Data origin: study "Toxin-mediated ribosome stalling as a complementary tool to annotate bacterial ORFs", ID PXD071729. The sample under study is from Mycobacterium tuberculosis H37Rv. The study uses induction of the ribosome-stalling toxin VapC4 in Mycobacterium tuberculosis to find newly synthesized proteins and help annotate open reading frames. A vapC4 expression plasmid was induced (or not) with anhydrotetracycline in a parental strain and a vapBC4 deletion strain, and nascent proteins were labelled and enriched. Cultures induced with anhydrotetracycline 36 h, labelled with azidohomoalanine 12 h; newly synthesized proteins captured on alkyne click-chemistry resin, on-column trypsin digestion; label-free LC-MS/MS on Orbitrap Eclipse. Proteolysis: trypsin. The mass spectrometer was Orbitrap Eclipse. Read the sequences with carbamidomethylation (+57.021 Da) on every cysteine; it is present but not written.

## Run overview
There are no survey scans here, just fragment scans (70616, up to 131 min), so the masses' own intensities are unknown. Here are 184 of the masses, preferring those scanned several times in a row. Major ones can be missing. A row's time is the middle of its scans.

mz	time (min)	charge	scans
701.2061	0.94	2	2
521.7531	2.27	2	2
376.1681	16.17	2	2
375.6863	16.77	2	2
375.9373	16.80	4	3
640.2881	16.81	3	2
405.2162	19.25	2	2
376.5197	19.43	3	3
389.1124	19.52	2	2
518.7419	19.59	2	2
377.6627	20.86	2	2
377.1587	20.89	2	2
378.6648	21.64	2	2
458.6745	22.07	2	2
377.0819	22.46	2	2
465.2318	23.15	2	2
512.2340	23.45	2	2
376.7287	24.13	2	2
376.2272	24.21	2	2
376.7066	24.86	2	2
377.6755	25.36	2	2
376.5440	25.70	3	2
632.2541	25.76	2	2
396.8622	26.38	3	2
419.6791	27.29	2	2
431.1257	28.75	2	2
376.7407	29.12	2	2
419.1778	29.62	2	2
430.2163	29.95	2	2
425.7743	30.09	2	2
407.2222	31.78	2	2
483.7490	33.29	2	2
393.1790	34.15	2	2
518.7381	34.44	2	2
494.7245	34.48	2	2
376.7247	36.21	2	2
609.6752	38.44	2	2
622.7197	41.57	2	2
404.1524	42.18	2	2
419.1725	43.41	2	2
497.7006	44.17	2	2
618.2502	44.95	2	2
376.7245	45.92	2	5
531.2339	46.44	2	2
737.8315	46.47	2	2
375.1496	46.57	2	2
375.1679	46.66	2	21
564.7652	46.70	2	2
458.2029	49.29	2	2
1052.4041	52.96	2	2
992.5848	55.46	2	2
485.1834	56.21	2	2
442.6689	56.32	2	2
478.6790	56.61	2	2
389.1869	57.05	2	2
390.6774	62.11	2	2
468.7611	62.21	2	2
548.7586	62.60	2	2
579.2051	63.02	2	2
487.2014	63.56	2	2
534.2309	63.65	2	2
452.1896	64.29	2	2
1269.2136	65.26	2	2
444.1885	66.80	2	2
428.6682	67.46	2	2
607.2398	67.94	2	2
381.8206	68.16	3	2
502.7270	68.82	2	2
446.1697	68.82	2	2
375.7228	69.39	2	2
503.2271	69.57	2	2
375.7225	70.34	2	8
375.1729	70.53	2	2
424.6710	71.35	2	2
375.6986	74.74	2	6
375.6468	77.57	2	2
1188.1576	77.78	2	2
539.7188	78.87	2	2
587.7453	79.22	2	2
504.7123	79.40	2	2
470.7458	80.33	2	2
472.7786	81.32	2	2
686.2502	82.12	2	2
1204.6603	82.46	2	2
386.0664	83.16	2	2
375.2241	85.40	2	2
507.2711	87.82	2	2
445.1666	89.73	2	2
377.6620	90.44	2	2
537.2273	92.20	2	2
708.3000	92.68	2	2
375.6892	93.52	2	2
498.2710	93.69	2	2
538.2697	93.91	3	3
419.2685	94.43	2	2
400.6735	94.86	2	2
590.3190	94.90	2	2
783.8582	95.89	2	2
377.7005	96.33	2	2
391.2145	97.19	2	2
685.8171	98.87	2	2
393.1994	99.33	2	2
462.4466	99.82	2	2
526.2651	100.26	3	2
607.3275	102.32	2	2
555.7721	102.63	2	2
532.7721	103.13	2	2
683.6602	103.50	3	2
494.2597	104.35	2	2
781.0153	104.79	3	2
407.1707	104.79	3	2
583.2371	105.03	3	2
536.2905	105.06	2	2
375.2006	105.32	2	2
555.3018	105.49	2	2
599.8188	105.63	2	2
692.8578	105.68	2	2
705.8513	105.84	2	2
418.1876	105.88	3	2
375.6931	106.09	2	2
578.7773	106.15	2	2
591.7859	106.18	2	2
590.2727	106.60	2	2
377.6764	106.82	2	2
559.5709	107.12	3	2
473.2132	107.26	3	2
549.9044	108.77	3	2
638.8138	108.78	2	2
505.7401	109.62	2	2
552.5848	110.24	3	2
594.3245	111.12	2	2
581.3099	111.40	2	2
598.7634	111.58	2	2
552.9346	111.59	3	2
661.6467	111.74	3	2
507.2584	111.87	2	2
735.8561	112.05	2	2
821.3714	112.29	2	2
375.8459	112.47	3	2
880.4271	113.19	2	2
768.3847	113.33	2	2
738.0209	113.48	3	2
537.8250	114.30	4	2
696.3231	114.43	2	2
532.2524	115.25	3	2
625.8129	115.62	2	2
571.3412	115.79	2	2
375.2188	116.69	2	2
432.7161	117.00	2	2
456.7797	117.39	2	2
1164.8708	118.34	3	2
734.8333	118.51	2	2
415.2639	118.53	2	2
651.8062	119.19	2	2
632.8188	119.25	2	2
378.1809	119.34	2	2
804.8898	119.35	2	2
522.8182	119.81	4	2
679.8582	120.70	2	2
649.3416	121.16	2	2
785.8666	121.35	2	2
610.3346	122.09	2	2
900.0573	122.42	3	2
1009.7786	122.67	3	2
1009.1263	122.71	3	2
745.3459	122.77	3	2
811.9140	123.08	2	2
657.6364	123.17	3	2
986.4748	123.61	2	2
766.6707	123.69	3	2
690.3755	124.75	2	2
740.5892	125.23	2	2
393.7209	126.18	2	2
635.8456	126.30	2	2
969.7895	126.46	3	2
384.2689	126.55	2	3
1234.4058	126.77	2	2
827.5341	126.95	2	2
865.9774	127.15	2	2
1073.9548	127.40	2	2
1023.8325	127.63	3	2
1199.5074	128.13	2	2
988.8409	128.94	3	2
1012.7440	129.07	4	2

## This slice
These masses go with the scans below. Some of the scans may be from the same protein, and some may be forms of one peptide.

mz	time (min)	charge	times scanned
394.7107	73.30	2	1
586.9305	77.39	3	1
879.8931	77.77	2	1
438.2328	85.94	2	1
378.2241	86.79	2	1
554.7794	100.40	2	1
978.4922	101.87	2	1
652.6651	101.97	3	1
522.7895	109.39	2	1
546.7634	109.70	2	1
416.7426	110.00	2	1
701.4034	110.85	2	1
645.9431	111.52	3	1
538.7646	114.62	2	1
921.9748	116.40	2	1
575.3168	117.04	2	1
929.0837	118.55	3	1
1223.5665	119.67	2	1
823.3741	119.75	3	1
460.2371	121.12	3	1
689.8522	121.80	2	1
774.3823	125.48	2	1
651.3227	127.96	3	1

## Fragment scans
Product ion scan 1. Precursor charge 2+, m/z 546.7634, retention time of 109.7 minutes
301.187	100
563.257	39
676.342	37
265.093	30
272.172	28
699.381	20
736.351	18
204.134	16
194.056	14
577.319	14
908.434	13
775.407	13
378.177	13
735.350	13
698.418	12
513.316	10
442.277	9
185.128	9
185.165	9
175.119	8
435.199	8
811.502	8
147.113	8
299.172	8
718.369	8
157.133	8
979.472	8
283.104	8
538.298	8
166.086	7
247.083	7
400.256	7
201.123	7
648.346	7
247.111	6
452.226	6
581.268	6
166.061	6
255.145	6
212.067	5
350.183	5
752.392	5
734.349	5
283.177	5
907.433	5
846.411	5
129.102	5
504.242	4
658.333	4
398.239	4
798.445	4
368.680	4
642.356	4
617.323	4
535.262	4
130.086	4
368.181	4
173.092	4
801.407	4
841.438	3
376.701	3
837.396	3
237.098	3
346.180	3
Best candidate: VM[Oxidation]VICSDPR (prob. 90%)
Protein: Large ribosomal subunit protein bL36 (rpmJ, P9WH89)
Identified fragments: 272.172 -> y2; 175.119 -> y1; 247.111 -> b2; 255.145 -> y2-NH3; 846.411 -> y7; 346.180 -> b3

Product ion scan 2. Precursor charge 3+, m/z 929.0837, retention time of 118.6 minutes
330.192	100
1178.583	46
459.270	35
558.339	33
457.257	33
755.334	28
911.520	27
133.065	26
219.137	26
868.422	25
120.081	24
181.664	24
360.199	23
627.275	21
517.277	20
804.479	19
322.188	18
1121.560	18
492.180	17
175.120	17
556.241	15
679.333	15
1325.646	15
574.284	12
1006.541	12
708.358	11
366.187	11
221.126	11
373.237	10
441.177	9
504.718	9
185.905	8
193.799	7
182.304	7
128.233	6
Best candidate: PSGGQEAQICDSETFGDSDFVVVANR (prob. 99%)
Protein: Trehalose-6-phosphate synthase (otsA, P9WN11)
Identified fragments: 1178.583 -> y11; 459.270 -> y4; 558.339 -> y5; 755.334 -> b8; 868.422 -> b9; 120.081 -> immonium F; 360.199 -> y3; 627.275 -> b7; 804.479 -> y7; 1121.560 -> y10; 175.120 -> y1; 556.241 -> b6; 1325.646 -> y12; 1006.541 -> y9

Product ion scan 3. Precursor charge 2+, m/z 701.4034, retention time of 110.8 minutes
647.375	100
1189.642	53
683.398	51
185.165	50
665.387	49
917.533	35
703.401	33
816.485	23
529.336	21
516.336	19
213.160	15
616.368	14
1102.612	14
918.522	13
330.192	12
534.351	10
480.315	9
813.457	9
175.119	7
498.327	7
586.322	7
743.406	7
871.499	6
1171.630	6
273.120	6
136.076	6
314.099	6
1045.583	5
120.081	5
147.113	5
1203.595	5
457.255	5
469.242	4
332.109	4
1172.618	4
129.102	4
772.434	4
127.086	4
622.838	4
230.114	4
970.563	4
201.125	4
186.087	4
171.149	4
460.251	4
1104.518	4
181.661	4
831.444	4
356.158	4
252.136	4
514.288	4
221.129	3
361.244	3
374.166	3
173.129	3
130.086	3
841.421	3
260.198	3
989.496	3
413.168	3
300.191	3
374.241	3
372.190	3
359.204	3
Best candidate: VISGQTLSSPATLK (prob. 99%)
Protein: Conserved protein (CPSA-related protein) (Rv3267, P96872)
Identified fragments: 1189.642 -> y12; 185.165 -> a2; 917.533 -> y9; 703.401 -> y7; 816.485 -> y8; 529.336 -> y5; 213.160 -> b2; 616.368 -> y6; 1102.612 -> y11; 586.322 -> b6; 1171.630 -> y12-H2O; 273.120 -> internal-SGQ; 1045.583 -> y10; 147.113 -> y1; 1172.618 -> y12-NH3; 129.102 -> y1-H2O; 230.114 -> internal-QT; 201.125 -> internal-IS; 186.087 -> internal-GQ; 514.288 -> y10-H2O++; 361.244 -> y3; 374.166 -> internal-SGQT; 173.129 -> internal-IS-CO; 130.086 -> y1-NH3; 260.198 -> y2; 300.191 -> b3
Likely co-fragmented peptide: DDTVVVQLATPSR [z=2] - 175.119 -> y1; 332.109 -> b3; 359.204 -> y3; 460.251 -> y4; 772.434 -> y7; 871.499 -> y8

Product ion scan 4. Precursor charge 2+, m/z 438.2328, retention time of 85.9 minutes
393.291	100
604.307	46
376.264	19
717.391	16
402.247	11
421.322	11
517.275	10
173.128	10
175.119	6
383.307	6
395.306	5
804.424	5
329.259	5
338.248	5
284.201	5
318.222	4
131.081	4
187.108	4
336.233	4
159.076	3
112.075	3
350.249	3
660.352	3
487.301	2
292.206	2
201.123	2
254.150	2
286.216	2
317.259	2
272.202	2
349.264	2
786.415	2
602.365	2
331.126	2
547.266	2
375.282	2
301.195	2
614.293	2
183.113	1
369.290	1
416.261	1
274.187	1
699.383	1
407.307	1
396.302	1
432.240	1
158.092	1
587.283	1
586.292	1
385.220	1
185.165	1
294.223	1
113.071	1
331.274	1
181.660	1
Best candidate: ASLSDQVR (prob. 99%)
Protein: Trigger factor (tig, P9WG55)
Identified fragments: 604.307 -> y5; 717.391 -> y6; 402.247 -> y3; 517.275 -> y4; 175.119 -> y1; 804.424 -> y7; 131.081 -> a2; 159.076 -> b2; 254.150 -> b3-H2O; 786.415 -> y7-H2O; 331.126 -> internal-SDQ; 274.187 -> y2; 699.383 -> y6-H2O; 158.092 -> y1-NH3; 587.283 -> y5-NH3; 586.292 -> y5-H2O; 385.220 -> y3-NH3

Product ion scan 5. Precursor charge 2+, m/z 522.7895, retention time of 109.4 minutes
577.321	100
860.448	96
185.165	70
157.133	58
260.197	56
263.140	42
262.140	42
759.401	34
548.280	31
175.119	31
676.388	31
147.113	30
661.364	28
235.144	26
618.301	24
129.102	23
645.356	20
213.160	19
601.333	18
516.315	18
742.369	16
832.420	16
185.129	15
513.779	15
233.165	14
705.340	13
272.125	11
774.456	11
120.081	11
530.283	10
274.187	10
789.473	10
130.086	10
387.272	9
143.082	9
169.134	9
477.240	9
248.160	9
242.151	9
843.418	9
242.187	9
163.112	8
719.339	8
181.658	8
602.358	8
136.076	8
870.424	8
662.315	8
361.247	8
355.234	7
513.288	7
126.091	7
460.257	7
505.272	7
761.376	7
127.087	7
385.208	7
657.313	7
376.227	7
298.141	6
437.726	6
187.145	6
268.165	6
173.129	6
Best candidate: ALTNEEIVR (prob. 99%)
Protein: site-specific DNA-methyltransferase (adenine-specific) (hsdM, O33298)
Identified fragments: 860.448 -> y7; 157.133 -> a2; 759.401 -> y6; 175.119 -> y1; 645.356 -> y5; 516.315 -> y4; 742.369 -> y6-NH3; 185.129 -> b2; 513.779 -> prec-H2O++; 274.187 -> y2; 387.272 -> y3; 843.418 -> y7-NH3; 268.165 -> b3-H2O

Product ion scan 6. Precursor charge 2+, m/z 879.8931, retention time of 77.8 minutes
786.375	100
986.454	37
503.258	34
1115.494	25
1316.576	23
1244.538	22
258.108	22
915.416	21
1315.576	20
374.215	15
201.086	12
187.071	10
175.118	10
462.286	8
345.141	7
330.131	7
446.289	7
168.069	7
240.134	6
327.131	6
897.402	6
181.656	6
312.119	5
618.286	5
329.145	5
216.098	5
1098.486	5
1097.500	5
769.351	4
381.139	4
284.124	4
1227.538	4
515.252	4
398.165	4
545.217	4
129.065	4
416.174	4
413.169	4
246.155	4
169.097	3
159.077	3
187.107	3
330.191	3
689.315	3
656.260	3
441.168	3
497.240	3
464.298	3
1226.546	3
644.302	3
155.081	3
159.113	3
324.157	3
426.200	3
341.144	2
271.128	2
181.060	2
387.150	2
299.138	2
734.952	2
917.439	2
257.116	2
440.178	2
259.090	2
Best candidate: VSAGEAEEAEPADEGAAR (prob. 99%)
Protein: Trigger factor (tig, P9WG55)
Identified fragments: 786.375 -> y8; 986.454 -> y10; 503.258 -> y5; 1115.494 -> y11; 1316.576 -> y13 isotope; 1244.538 -> y12; 258.108 -> internal-AGE; 915.416 -> y9; 1315.576 -> y13; 374.215 -> y4; 201.086 -> internal-EA; 187.071 -> internal-GE; 175.118 -> y1; 345.141 -> internal-SAGE; 330.131 -> internal-EAE; 240.134 -> b3-H2O; 897.402 -> y9-H2O; 312.119 -> internal-EAE-H2O; 618.286 -> y6; 329.145 -> internal-AGEA; 216.098 -> internal-SAG; 769.351 -> y8-NH3; 284.124 -> internal-PAD; 515.252 -> b6; 129.065 -> internal-AG; 413.169 -> internal-EPAD; 246.155 -> y2; 169.097 -> b2-H2O; 159.077 -> internal-SA; 187.107 -> b2; 689.315 -> y7; 497.240 -> b6-H2O; 159.113 -> a2; 426.200 -> b5-H2O; 387.150 -> internal-GEAE; 259.090 -> internal-EE

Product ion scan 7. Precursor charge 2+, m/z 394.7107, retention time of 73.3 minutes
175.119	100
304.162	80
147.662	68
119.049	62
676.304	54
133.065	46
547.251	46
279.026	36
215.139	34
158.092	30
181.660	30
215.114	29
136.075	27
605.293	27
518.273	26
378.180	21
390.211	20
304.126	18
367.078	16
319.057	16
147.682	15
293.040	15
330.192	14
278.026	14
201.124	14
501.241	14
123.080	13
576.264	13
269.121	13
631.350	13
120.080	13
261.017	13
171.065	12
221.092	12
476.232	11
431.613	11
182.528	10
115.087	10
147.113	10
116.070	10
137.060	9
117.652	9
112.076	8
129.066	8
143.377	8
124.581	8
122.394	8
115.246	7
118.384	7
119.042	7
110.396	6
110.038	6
Best candidate: unknown

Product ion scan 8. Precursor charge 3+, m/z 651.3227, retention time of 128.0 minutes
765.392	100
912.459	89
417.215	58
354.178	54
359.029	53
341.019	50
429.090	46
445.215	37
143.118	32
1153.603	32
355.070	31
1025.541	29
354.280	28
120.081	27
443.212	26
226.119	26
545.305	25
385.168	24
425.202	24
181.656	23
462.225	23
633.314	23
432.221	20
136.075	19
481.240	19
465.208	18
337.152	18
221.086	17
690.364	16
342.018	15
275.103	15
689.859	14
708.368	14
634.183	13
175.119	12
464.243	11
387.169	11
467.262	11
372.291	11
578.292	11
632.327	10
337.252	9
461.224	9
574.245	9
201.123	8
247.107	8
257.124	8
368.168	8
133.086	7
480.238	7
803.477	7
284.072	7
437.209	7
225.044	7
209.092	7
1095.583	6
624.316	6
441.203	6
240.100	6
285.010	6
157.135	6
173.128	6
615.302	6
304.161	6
Best candidate: [Gln->pyro-Glu]-QYGIEPQQLFGYLQER (prob. 99%)
Protein: Trigger factor (tig, P9WG55)
Identified fragments: 765.392 -> y6; 912.459 -> y7; 354.178 -> internal-PQQ; 1153.603 -> y9; 1025.541 -> y8; 120.081 -> immonium F; 545.305 -> y4; 432.221 -> y3; 136.075 -> immonium Y; 690.364 -> y5-H2O; 275.103 -> b2; 689.859 -> y11++; 708.368 -> y5; 175.119 -> y1; 467.262 -> internal-PQQL; 632.327 -> y10-H2O++; 574.245 -> b5; 247.107 -> a2; 304.161 -> y2

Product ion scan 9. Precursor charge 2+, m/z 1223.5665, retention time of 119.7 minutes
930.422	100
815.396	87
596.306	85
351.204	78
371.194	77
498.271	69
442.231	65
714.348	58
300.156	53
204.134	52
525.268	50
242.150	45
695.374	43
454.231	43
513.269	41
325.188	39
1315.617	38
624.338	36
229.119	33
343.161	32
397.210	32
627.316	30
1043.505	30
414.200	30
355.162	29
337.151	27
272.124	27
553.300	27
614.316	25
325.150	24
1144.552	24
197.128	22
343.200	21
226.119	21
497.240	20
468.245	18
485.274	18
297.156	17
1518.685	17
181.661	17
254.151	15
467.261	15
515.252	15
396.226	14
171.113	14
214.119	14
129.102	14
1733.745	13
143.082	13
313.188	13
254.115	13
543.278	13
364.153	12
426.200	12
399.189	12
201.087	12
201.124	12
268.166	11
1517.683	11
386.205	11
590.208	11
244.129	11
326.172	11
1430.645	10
Best candidate: AAVEAATVTDSDGNTIDTSEFFGK (prob. 99%)
Protein: Trigger factor (tig, P9WG55)
Identified fragments: 930.422 -> y8; 815.396 -> y7; 596.306 -> b7-H2O; 351.204 -> y3; 371.194 -> b4; 498.271 -> y4; 442.231 -> b5; 714.348 -> y6; 300.156 -> internal-AVE; 204.134 -> y2; 242.150 -> b3; 695.374 -> b8-H2O; 513.269 -> b6; 1315.617 -> y12; 229.119 -> internal-VE; 627.316 -> y5; 1043.505 -> y9; 272.124 -> internal-EAA; 614.316 -> b7; 1144.552 -> y10; 343.200 -> a4; 226.119 -> internal-AAT-H2O; 485.274 -> a6; 1518.685 -> y14 isotope; 171.113 -> internal-AV; 129.102 -> y1-H2O; 1733.745 -> y16; 143.082 -> b2; 254.115 -> internal-EAA-H2O; 364.153 -> internal-SEF; 201.087 -> internal-EA; 201.124 -> internal-TV; 1517.683 -> y14; 386.205 -> internal-GNTI; 244.129 -> internal-AAT; 1430.645 -> y13

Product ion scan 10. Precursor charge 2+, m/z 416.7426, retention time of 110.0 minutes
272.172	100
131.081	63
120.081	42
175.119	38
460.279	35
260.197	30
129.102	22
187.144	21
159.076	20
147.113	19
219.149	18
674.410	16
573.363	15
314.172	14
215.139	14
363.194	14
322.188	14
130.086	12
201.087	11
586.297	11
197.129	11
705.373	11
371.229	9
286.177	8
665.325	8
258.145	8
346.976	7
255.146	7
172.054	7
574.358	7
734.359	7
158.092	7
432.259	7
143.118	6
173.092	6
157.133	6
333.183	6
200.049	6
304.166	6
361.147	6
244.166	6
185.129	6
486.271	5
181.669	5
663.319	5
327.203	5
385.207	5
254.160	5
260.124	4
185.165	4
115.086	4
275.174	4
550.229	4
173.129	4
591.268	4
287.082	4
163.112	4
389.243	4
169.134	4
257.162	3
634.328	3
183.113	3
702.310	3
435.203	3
Best candidate: SATLAEIK (prob. 99%)
Protein: site-specific DNA-methyltransferase (adenine-specific) (hsdM, O33298)
Identified fragments: 131.081 -> a2; 460.279 -> y4; 260.197 -> y2; 129.102 -> y1-H2O; 159.076 -> b2; 147.113 -> y1; 674.410 -> y6; 573.363 -> y5; 314.172 -> internal-LAE; 130.086 -> y1-NH3; 371.229 -> y3-H2O; 286.177 -> internal-ATL; 260.124 -> b3; 389.243 -> y3

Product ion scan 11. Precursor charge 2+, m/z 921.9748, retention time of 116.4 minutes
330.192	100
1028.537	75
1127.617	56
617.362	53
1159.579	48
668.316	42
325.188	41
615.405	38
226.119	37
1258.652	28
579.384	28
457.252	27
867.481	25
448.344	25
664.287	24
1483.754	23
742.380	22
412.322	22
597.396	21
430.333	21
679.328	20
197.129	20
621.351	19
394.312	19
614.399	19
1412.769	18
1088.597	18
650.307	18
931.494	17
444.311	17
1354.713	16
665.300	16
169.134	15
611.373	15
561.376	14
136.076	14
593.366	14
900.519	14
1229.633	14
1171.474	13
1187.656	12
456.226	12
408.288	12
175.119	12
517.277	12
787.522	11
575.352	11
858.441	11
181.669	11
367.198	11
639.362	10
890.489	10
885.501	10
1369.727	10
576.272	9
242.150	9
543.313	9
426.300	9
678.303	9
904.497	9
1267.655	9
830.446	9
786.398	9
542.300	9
Best candidate: VPYPQVMPTQETTPVR (prob. 99%)
Protein: Phospholipase C A (plcA, P9WIB5)
Identified fragments: 1028.537 -> y9; 1159.579 -> y10; 325.188 -> internal-PQV; 1258.652 -> y11; 457.252 -> b4; 1483.754 -> y13; 742.380 -> y13++; 197.129 -> b2; 931.494 -> y8; 169.134 -> a2; 136.076 -> immonium Y; 456.226 -> internal-PQVM; 175.119 -> y1; 830.446 -> y7

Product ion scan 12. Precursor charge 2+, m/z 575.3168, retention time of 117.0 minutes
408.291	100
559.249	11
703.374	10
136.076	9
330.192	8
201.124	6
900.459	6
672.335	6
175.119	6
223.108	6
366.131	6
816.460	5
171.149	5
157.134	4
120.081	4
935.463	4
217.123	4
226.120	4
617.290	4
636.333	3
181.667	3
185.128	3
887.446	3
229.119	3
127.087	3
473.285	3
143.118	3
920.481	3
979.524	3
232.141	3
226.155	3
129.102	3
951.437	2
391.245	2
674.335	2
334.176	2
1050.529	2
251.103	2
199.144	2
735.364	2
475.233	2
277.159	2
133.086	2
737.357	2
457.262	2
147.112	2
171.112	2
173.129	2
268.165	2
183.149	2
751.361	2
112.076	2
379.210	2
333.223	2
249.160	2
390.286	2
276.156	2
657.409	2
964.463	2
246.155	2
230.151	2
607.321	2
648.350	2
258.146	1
Best candidate: VAYITEGQLR (prob. 90%)
Protein: Putative serine esterase Rv1835c (Rv1835c, P9WIQ9)
Identified fragments: 703.374 -> y6; 136.076 -> immonium Y; 175.119 -> y1; 816.460 -> y7; 473.285 -> y4; 143.118 -> a2; 979.524 -> y8; 334.176 -> b3; 171.112 -> b2

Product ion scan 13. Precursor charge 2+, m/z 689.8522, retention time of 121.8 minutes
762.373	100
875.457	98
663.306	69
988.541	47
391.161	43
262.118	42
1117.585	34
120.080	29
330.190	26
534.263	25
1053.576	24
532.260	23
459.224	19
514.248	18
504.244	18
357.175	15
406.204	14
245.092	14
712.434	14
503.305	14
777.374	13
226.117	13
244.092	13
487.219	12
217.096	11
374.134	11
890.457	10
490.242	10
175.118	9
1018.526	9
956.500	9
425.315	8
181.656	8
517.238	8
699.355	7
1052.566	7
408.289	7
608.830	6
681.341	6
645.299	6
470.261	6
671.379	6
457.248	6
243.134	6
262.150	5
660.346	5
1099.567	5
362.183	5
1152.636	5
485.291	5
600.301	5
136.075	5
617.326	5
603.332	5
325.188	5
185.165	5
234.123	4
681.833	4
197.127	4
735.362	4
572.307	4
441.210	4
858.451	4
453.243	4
Best candidate: FNELLVEQGSSR (prob. 99%)
Protein: Trigger factor (tig, P9WG55)
Identified fragments: 762.373 -> y7; 875.457 -> y8; 663.306 -> y6; 988.541 -> y9; 391.161 -> b3; 262.118 -> b2; 1117.585 -> y10; 120.080 -> immonium F; 534.263 -> y5; 504.244 -> b4; 357.175 -> internal-NEL; 406.204 -> y4; 245.092 -> b2-NH3; 244.092 -> internal-NE; 487.219 -> b4-NH3; 374.134 -> b3-NH3; 175.118 -> y1; 517.238 -> y5-NH3; 681.341 -> prec-NH3++; 645.299 -> y6-H2O; 470.261 -> internal-NELL; 243.134 -> internal-EL; 262.150 -> y2; 1099.567 -> y10-H2O; 600.301 -> b5-NH3; 617.326 -> b5; 234.123 -> a2

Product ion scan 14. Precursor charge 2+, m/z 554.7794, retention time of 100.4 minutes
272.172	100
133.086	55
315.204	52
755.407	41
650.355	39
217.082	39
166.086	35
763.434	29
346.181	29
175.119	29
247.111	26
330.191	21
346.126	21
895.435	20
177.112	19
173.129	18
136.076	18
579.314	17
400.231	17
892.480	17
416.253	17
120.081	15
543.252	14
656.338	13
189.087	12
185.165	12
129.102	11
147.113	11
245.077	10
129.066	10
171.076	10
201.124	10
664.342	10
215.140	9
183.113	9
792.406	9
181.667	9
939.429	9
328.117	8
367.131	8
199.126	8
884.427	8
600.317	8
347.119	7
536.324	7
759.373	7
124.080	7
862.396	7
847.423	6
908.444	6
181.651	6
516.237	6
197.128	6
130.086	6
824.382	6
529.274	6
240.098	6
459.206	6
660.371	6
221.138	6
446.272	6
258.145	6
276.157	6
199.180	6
Best candidate: TDELAYTPAK (prob. 99%)
Protein: Conserved protein (CPSA-related protein) (Rv3267, P96872)
Identified fragments: 315.204 -> y3; 650.355 -> y6; 217.082 -> b2; 763.434 -> y7; 346.126 -> b3; 136.076 -> immonium Y; 579.314 -> y5; 892.480 -> y8; 416.253 -> y4; 189.087 -> a2; 129.102 -> y1-H2O; 147.113 -> y1; 201.124 -> y2-NH3; 328.117 -> b3-H2O; 130.086 -> y1-NH3; 459.206 -> b4

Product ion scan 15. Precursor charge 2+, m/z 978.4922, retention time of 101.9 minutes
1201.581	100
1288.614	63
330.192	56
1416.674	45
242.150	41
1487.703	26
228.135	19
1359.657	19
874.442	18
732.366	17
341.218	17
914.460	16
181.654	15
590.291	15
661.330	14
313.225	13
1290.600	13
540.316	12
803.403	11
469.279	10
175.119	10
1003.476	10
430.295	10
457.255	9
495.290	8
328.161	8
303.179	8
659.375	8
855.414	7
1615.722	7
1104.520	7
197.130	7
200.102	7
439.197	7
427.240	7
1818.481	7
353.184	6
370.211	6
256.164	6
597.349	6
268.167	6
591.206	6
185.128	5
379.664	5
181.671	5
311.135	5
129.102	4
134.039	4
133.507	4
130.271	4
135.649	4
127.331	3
Best candidate: AGLVQAGASPTEAAAAGTEAGR (prob. 99%)
Protein: Conserved protein (CPSA-related protein) (Rv3267, P96872)
Identified fragments: 1201.581 -> y13; 1288.614 -> y14; 1416.674 -> y16; 242.150 -> b3; 1487.703 -> y17; 228.135 -> internal-VQ; 1359.657 -> y15; 874.442 -> y10; 732.366 -> y8; 341.218 -> b4; 914.460 -> y20++; 590.291 -> y6; 661.330 -> y7; 313.225 -> a4; 540.316 -> b6; 803.403 -> y9; 469.279 -> b5; 175.119 -> y1; 1003.476 -> y11; 328.161 -> internal-QAGA; 303.179 -> y3; 1104.520 -> y12; 200.102 -> internal-QA

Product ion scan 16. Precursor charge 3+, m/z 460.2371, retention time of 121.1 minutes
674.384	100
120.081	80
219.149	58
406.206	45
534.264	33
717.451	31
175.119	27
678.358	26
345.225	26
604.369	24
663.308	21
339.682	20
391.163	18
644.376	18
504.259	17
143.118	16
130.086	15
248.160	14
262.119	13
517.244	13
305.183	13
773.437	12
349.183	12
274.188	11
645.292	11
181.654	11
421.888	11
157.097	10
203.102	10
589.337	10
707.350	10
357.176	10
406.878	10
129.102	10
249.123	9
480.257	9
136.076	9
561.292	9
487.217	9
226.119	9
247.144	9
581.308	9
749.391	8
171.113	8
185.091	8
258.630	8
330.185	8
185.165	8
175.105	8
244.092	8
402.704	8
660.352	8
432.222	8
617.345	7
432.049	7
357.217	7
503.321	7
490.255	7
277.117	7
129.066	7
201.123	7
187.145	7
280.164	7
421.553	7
The same neutral mass as scan 13, in a different charge state. Shared peaks include that scan's b2, b3, y1, y4, y5 and y6.
Best candidate: FNELLVEQGSSR (prob. 99%)
Protein: Trigger factor (tig, P9WG55)
Identified fragments: 120.081 -> immonium F; 406.206 -> y4; 534.264 -> y5; 175.119 -> y1; 663.308 -> y6; 391.163 -> b3; 262.119 -> b2; 349.183 -> y3; 645.292 -> y6-H2O; 357.176 -> internal-NEL; 487.217 -> b4-NH3; 258.630 -> y5-H2O++; 330.185 -> y9+++

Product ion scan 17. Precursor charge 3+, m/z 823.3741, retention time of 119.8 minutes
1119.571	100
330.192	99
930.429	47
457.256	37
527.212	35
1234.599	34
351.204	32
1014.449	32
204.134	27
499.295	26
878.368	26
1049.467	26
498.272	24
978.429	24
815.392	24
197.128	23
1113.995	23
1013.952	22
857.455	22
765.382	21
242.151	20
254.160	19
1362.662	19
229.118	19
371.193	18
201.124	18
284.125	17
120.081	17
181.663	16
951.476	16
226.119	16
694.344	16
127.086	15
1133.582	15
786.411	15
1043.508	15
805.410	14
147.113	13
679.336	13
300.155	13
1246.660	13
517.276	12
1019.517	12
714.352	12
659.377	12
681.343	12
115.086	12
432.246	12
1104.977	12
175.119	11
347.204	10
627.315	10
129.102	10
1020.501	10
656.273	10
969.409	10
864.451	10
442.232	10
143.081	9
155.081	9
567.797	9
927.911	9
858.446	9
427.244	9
Compared with scan 9, the neutral mass is about 21.98 Da heavier. Recurring here: that scan's y2, y3, y4, y5, y6, y7, y8 and y9.
Best candidate: AAVEAATVTDSDGNTIDTSEFFGK plus a sodium ion in place of a proton (+21.982 Da), site not determined (prob. 90%)
Protein: Trigger factor (tig, P9WG55)
Identified fragments: 930.429 -> y8; 351.204 -> y3; 1014.449 -> y19++ isotope; 204.134 -> y2; 878.368 -> y16++; 1049.467 -> y20++; 498.272 -> y4; 978.429 -> y18++; 815.392 -> y7; 1113.995 -> y21++; 1013.952 -> y19++; 242.151 -> b3; 371.193 -> b4; 120.081 -> immonium F; 1043.508 -> y9; 147.113 -> y1; 300.155 -> internal-AVE; 714.352 -> y6; 115.086 -> a2; 1104.977 -> y21-H2O++; 627.315 -> y5; 129.102 -> y1-H2O; 969.409 -> y18-H2O++; 442.232 -> b5; 143.081 -> b2; 927.911 -> y17++

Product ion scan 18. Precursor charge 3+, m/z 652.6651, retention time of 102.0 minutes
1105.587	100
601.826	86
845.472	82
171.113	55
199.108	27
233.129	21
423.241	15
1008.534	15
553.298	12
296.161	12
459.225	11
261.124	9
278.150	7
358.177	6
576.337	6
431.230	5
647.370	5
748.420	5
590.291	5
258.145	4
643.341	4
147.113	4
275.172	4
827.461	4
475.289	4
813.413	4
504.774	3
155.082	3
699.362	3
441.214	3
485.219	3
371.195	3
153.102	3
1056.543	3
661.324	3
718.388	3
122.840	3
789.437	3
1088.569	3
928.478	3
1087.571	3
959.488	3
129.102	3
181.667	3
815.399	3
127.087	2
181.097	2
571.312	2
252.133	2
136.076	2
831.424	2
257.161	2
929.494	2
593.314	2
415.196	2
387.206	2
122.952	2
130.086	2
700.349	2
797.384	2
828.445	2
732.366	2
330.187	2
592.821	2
Same neutral mass as scan 15, at another charge and at about the same time. Shared peaks include scan 15's y6, y7 and y8.
Best candidate: AGLVQAGASPTEAAAAGTEAGR (prob. 60%)
Protein: Conserved protein (CPSA-related protein) (Rv3267, P96872), if the peptide is right
Identified fragments: 358.177 -> y8-NH3++; 590.291 -> y6; 661.324 -> y7; 415.196 -> y4-NH3; 732.366 -> y8
Likely co-fragmented peptide: TPPYPTATSIQK [z=2] - 147.113 -> y1; 199.108 -> b2; 275.172 -> y2; 296.161 -> b3; 459.225 -> b4; 475.289 -> y4; 576.337 -> y5; 647.370 -> y6; 748.420 -> y7; 845.472 -> y8; 1008.534 -> y9; 1105.587 -> y10

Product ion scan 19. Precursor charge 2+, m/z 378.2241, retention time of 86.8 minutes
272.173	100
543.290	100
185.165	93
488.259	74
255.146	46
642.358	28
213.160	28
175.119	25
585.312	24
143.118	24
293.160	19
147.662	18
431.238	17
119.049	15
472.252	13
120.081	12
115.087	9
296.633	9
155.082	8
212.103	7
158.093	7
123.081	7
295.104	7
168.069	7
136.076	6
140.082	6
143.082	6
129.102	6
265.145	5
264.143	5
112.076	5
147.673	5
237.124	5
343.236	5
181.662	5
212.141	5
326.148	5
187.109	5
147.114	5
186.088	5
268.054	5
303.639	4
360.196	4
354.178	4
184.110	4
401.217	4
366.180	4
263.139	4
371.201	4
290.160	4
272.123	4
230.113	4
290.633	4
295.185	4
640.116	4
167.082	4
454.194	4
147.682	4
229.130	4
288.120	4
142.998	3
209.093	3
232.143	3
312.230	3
Best candidate: IVAAEPR (prob. 99%)
Protein: O-phosphoserine sulfhydrylase (cysM, P9WP53)
Identified fragments: 272.173 -> y2; 543.290 -> y5; 185.165 -> a2; 255.146 -> y2-NH3; 642.358 -> y6; 213.160 -> b2; 175.119 -> y1; 472.252 -> y4; 115.087 -> internal-AA-CO; 158.093 -> y1-NH3; 143.082 -> internal-AA; 401.217 -> y3; 272.123 -> internal-AAE

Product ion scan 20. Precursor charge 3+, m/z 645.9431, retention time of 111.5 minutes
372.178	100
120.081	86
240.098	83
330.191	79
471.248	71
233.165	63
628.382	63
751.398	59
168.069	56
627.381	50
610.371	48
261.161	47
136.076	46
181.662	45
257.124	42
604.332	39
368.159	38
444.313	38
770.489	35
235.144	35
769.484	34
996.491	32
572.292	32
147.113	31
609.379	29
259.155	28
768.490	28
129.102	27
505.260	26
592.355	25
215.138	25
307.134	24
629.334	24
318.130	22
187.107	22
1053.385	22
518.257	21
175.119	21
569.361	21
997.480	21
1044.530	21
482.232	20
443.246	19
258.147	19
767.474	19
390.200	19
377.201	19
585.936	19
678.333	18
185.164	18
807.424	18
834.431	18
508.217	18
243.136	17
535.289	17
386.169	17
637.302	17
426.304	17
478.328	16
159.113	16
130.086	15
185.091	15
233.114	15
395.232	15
Best candidate: VYDPCCGSGGMFVQTEK at M+1 (prob. 90%)
Protein: site-specific DNA-methyltransferase (adenine-specific) (hsdM, O33298)
Identified fragments: 120.081 -> immonium F; 751.398 -> y6; 136.076 -> immonium Y; 604.332 -> y5; 235.144 -> a2; 996.491 -> y9; 147.113 -> y1; 129.102 -> y1-H2O; 505.260 -> y4; 1053.385 -> b10; 258.147 -> y2-H2O; 377.201 -> y3; 130.086 -> y1-NH3

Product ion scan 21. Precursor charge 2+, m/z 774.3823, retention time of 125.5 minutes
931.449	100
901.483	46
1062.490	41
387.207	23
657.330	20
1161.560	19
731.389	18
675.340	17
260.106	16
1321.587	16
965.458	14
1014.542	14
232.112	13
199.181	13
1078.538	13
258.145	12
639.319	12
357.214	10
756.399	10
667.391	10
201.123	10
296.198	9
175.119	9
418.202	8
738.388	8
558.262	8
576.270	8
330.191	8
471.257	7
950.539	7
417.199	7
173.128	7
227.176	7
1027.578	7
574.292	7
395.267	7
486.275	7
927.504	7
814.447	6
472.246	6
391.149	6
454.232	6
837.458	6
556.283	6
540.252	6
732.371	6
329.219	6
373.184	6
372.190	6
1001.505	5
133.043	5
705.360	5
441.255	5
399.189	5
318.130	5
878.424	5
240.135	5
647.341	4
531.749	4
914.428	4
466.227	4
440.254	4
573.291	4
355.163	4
Best candidate: LICVMPENTSVER (prob. 99%)
Protein: O-phosphoserine sulfhydrylase (cysM, P9WP53)
Identified fragments: 931.449 -> y8; 1062.490 -> y9; 387.207 -> b3; 1161.560 -> y10; 1321.587 -> y11; 199.181 -> a2; 175.119 -> y1; 417.199 -> internal-TSVE; 227.176 -> b2; 486.275 -> b4; 391.149 -> internal-CVM; 133.043 -> immonium C(cam); 705.360 -> y6; 531.749 -> y9++; 914.428 -> y8-NH3; 466.227 -> y8++
Likely co-fragmented peptide: SLGNVLSM[Oxidation]PAM[Oxidation]LQR [z=2] - 201.123 -> b2; 258.145 -> b3; 372.190 -> b4; 471.257 -> b5; 731.389 -> y6; 878.424 -> y7; 965.458 -> y8; 1078.538 -> y9

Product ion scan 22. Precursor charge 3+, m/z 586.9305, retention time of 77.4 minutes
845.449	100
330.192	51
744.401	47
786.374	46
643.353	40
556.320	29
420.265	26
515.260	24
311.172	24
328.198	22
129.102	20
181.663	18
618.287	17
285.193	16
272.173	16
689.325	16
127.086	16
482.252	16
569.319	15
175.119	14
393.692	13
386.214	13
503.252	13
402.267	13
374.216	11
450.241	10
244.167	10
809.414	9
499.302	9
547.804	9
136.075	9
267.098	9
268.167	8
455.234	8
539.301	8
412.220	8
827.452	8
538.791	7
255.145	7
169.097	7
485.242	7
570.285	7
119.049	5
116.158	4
The same neutral mass as scan 6, at another charge and at about the same time. Recurring here: scan 6's y1, y4, y6, y7 and y8.
Best candidate: VSAGEAEEAEPADEGAAR (prob. 90%)
Protein: Trigger factor (tig, P9WG55)
Identified fragments: 786.374 -> y8; 618.287 -> y6; 689.325 -> y7; 175.119 -> y1; 393.692 -> y8++; 374.216 -> y4; 169.097 -> b2-H2O

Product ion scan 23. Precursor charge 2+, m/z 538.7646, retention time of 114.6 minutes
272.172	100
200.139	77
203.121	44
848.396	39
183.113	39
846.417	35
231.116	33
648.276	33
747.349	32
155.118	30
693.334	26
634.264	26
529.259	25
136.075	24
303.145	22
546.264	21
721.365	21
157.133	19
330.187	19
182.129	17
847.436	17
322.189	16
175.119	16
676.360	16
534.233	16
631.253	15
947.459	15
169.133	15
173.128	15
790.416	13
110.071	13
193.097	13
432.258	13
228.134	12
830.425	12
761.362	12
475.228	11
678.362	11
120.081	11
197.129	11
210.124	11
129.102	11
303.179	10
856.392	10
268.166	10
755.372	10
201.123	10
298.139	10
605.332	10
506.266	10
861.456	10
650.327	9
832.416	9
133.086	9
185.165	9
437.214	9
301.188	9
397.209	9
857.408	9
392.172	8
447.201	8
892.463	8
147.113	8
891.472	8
Against scan 1, the neutral mass is about 16.00 Da lighter. Recurring here: that scan's y1, y2 and y7. Shifted by that mass: scan 1's b2 to 231.116, b3 to 330.187.
Best candidate: VMVICSDPR (prob. 99%)
Protein: Large ribosomal subunit protein bL36 (rpmJ, P9WH89)
Identified fragments: 272.172 -> y2; 203.121 -> a2; 846.417 -> y7; 231.116 -> b2; 747.349 -> y6; 634.264 -> y5; 330.187 -> b3; 175.119 -> y1
Likely co-fragmented peptide: GYYFAGDGAR [z=2] - 303.179 -> y3; 475.228 -> y5; 546.264 -> y6; 693.334 -> y7; 856.392 -> y8

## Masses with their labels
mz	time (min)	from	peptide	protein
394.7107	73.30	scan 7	unknown	-
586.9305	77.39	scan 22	VSAGEAEEAEPADEGAAR	tig
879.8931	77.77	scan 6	VSAGEAEEAEPADEGAAR	tig
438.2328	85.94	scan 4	ASLSDQVR	tig
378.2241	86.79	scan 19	IVAAEPR	cysM
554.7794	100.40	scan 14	TDELAYTPAK	Conserved protein (CPSA-related protein) (P96872)
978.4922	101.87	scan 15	AGLVQAGASPTEAAAAGTEAGR	Conserved protein (CPSA-related protein) (P96872)
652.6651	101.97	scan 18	AGLVQAGASPTEAAAAGTEAGR (uncertain)	Conserved protein (CPSA-related protein) (P96872), if the peptide is right
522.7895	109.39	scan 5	ALTNEEIVR	hsdM
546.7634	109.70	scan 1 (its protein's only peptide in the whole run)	VM[Oxidation]VICSDPR	rpmJ (rests on one peptide)
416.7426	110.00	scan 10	SATLAEIK	hsdM
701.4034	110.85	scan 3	VISGQTLSSPATLK	Conserved protein (CPSA-related protein) (P96872)
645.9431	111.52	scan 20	VYDPCCGSGGMFVQTEK at M+1	hsdM
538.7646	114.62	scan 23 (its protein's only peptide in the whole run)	VMVICSDPR	rpmJ (rests on one peptide)
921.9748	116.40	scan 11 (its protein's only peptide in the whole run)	VPYPQVMPTQETTPVR	plcA (rests on one peptide)
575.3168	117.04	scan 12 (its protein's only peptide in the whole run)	VAYITEGQLR	Rv1835c (rests on one peptide)
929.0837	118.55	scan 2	PSGGQEAQICDSETFGDSDFVVVANR	otsA
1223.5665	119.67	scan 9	AAVEAATVTDSDGNTIDTSEFFGK	tig
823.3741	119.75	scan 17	AAVEAATVTDSDGNTIDTSEFFGK, carrying a sodium ion in place of a proton (+21.982 Da) at an undetermined site	tig
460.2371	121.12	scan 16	FNELLVEQGSSR	tig
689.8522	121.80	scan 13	FNELLVEQGSSR	tig
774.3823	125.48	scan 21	LICVMPENTSVER	cysM
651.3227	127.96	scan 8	[Gln->pyro-Glu]-QYGIEPQQLFGYLQER	tig

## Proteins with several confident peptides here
- Scans 3, 14 and 15: 3 peptides of Conserved protein (CPSA-related protein) (Rv3267, P96872). These scans cover residues 145-166, 263-276 and 354-363 of its 498 residues. Scan 18 may belong here too.
- Scans 4, 6, 8, 9, 13, 16, 17 and 22: 5 peptides of Trigger factor (tig, P9WG55). These scans cover residues 264-271, 325-336, 383-398, 416-439 and 441-458 of its 466 residues.
- Scans 5, 10 and 20: 3 peptides of site-specific DNA-methyltransferase (adenine-specific) (hsdM, O33298). These scans cover residues 224-240, 438-446 and 476-483 of its 540 residues.
- Scans 19 and 21: 2 peptides of O-phosphoserine sulfhydrylase (cysM, P9WP53). These scans cover residues 97-109 and 205-211 of its 323 residues.